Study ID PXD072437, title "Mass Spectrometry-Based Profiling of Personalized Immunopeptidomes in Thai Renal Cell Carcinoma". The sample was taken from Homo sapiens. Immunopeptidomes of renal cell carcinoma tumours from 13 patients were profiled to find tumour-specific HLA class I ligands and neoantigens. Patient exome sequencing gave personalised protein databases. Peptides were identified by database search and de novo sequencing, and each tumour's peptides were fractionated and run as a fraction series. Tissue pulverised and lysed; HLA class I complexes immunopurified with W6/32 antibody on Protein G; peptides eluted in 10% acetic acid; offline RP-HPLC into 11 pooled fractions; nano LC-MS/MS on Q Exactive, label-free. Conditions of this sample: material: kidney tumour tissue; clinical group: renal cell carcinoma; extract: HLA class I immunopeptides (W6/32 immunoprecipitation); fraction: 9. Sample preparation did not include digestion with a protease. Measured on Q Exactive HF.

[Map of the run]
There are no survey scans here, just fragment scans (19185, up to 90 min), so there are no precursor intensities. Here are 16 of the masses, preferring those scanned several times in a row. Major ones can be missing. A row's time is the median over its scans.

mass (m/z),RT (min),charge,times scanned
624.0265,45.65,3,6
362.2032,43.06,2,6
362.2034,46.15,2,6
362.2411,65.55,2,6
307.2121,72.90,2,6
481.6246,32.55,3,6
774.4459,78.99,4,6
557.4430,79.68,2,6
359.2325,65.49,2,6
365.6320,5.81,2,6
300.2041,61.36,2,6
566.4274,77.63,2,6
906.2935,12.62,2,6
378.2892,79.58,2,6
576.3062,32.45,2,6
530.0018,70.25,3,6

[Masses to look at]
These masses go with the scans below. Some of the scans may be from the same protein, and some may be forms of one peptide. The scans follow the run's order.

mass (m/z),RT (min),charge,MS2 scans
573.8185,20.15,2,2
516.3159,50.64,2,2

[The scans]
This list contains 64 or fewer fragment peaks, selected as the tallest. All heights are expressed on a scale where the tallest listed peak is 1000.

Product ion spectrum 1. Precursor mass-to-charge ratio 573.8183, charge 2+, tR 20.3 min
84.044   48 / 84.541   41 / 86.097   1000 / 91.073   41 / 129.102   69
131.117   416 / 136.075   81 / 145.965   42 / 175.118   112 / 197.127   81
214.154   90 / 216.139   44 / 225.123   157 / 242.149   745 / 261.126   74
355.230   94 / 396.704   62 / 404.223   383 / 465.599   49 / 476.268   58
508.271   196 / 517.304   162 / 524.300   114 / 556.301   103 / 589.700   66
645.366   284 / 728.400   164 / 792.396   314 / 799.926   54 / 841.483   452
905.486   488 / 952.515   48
Ion assignments: 84.044 -> imm(Q-17); 86.097 -> imm(L/I); 175.118 -> y1; 214.154 -> a2; 225.123 -> b2-17; 242.149 -> b2; 261.126 -> LM[+15.9949] internal; 355.230 -> b3; 396.704 -> y6(2+); 517.304 -> y4; 645.366 -> y5; 728.400 -> y6-64; 792.396 -> y6; 841.483 -> y7-64; 905.486 -> y7
Proposed peptides: {"QILM[+15.9949]QQTLR": "95%"}

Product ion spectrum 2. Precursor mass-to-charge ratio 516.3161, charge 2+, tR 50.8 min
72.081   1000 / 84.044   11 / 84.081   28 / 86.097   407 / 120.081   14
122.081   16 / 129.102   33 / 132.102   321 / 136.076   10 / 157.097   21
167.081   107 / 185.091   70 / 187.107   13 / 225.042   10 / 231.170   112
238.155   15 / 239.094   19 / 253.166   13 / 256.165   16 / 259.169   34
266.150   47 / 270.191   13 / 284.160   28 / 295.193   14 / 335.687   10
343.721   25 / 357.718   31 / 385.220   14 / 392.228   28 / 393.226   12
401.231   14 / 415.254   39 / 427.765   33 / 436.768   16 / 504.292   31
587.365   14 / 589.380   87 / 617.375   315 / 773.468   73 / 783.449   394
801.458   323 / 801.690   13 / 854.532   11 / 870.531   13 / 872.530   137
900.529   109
Ion assignments: 72.081 -> imm(V); 86.097 -> imm(L/I); 120.081 -> imm(F); 132.102 -> y1; 157.097 -> PS-28 internal; 167.081 -> PS-18 internal; 185.091 -> PS internal; 187.107 -> SV internal; 231.170 -> y2; 253.166 -> b2-17; 266.150 -> PSV-18 internal; 270.191 -> b2; 284.160 -> PSV internal; 357.718 -> b6(2+); 392.228 -> b7-18(2+); 401.231 -> b7(2+); 415.254 -> y4; 504.292 -> b4; 589.380 -> a5; 617.375 -> b5; 773.468 -> a7; 783.449 -> b7-18; 801.458 -> b7; 872.530 -> a8; 900.529 -> b8
Proposed peptides: {"LRFSLPSVL": "98%"}

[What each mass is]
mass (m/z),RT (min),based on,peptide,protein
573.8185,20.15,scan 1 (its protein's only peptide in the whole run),QILM[+15.9949]QQTLR,SLC9A8 (rests on one peptide)
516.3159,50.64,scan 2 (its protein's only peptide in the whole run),LRFSLPSVL,CDH13 (rests on one peptide)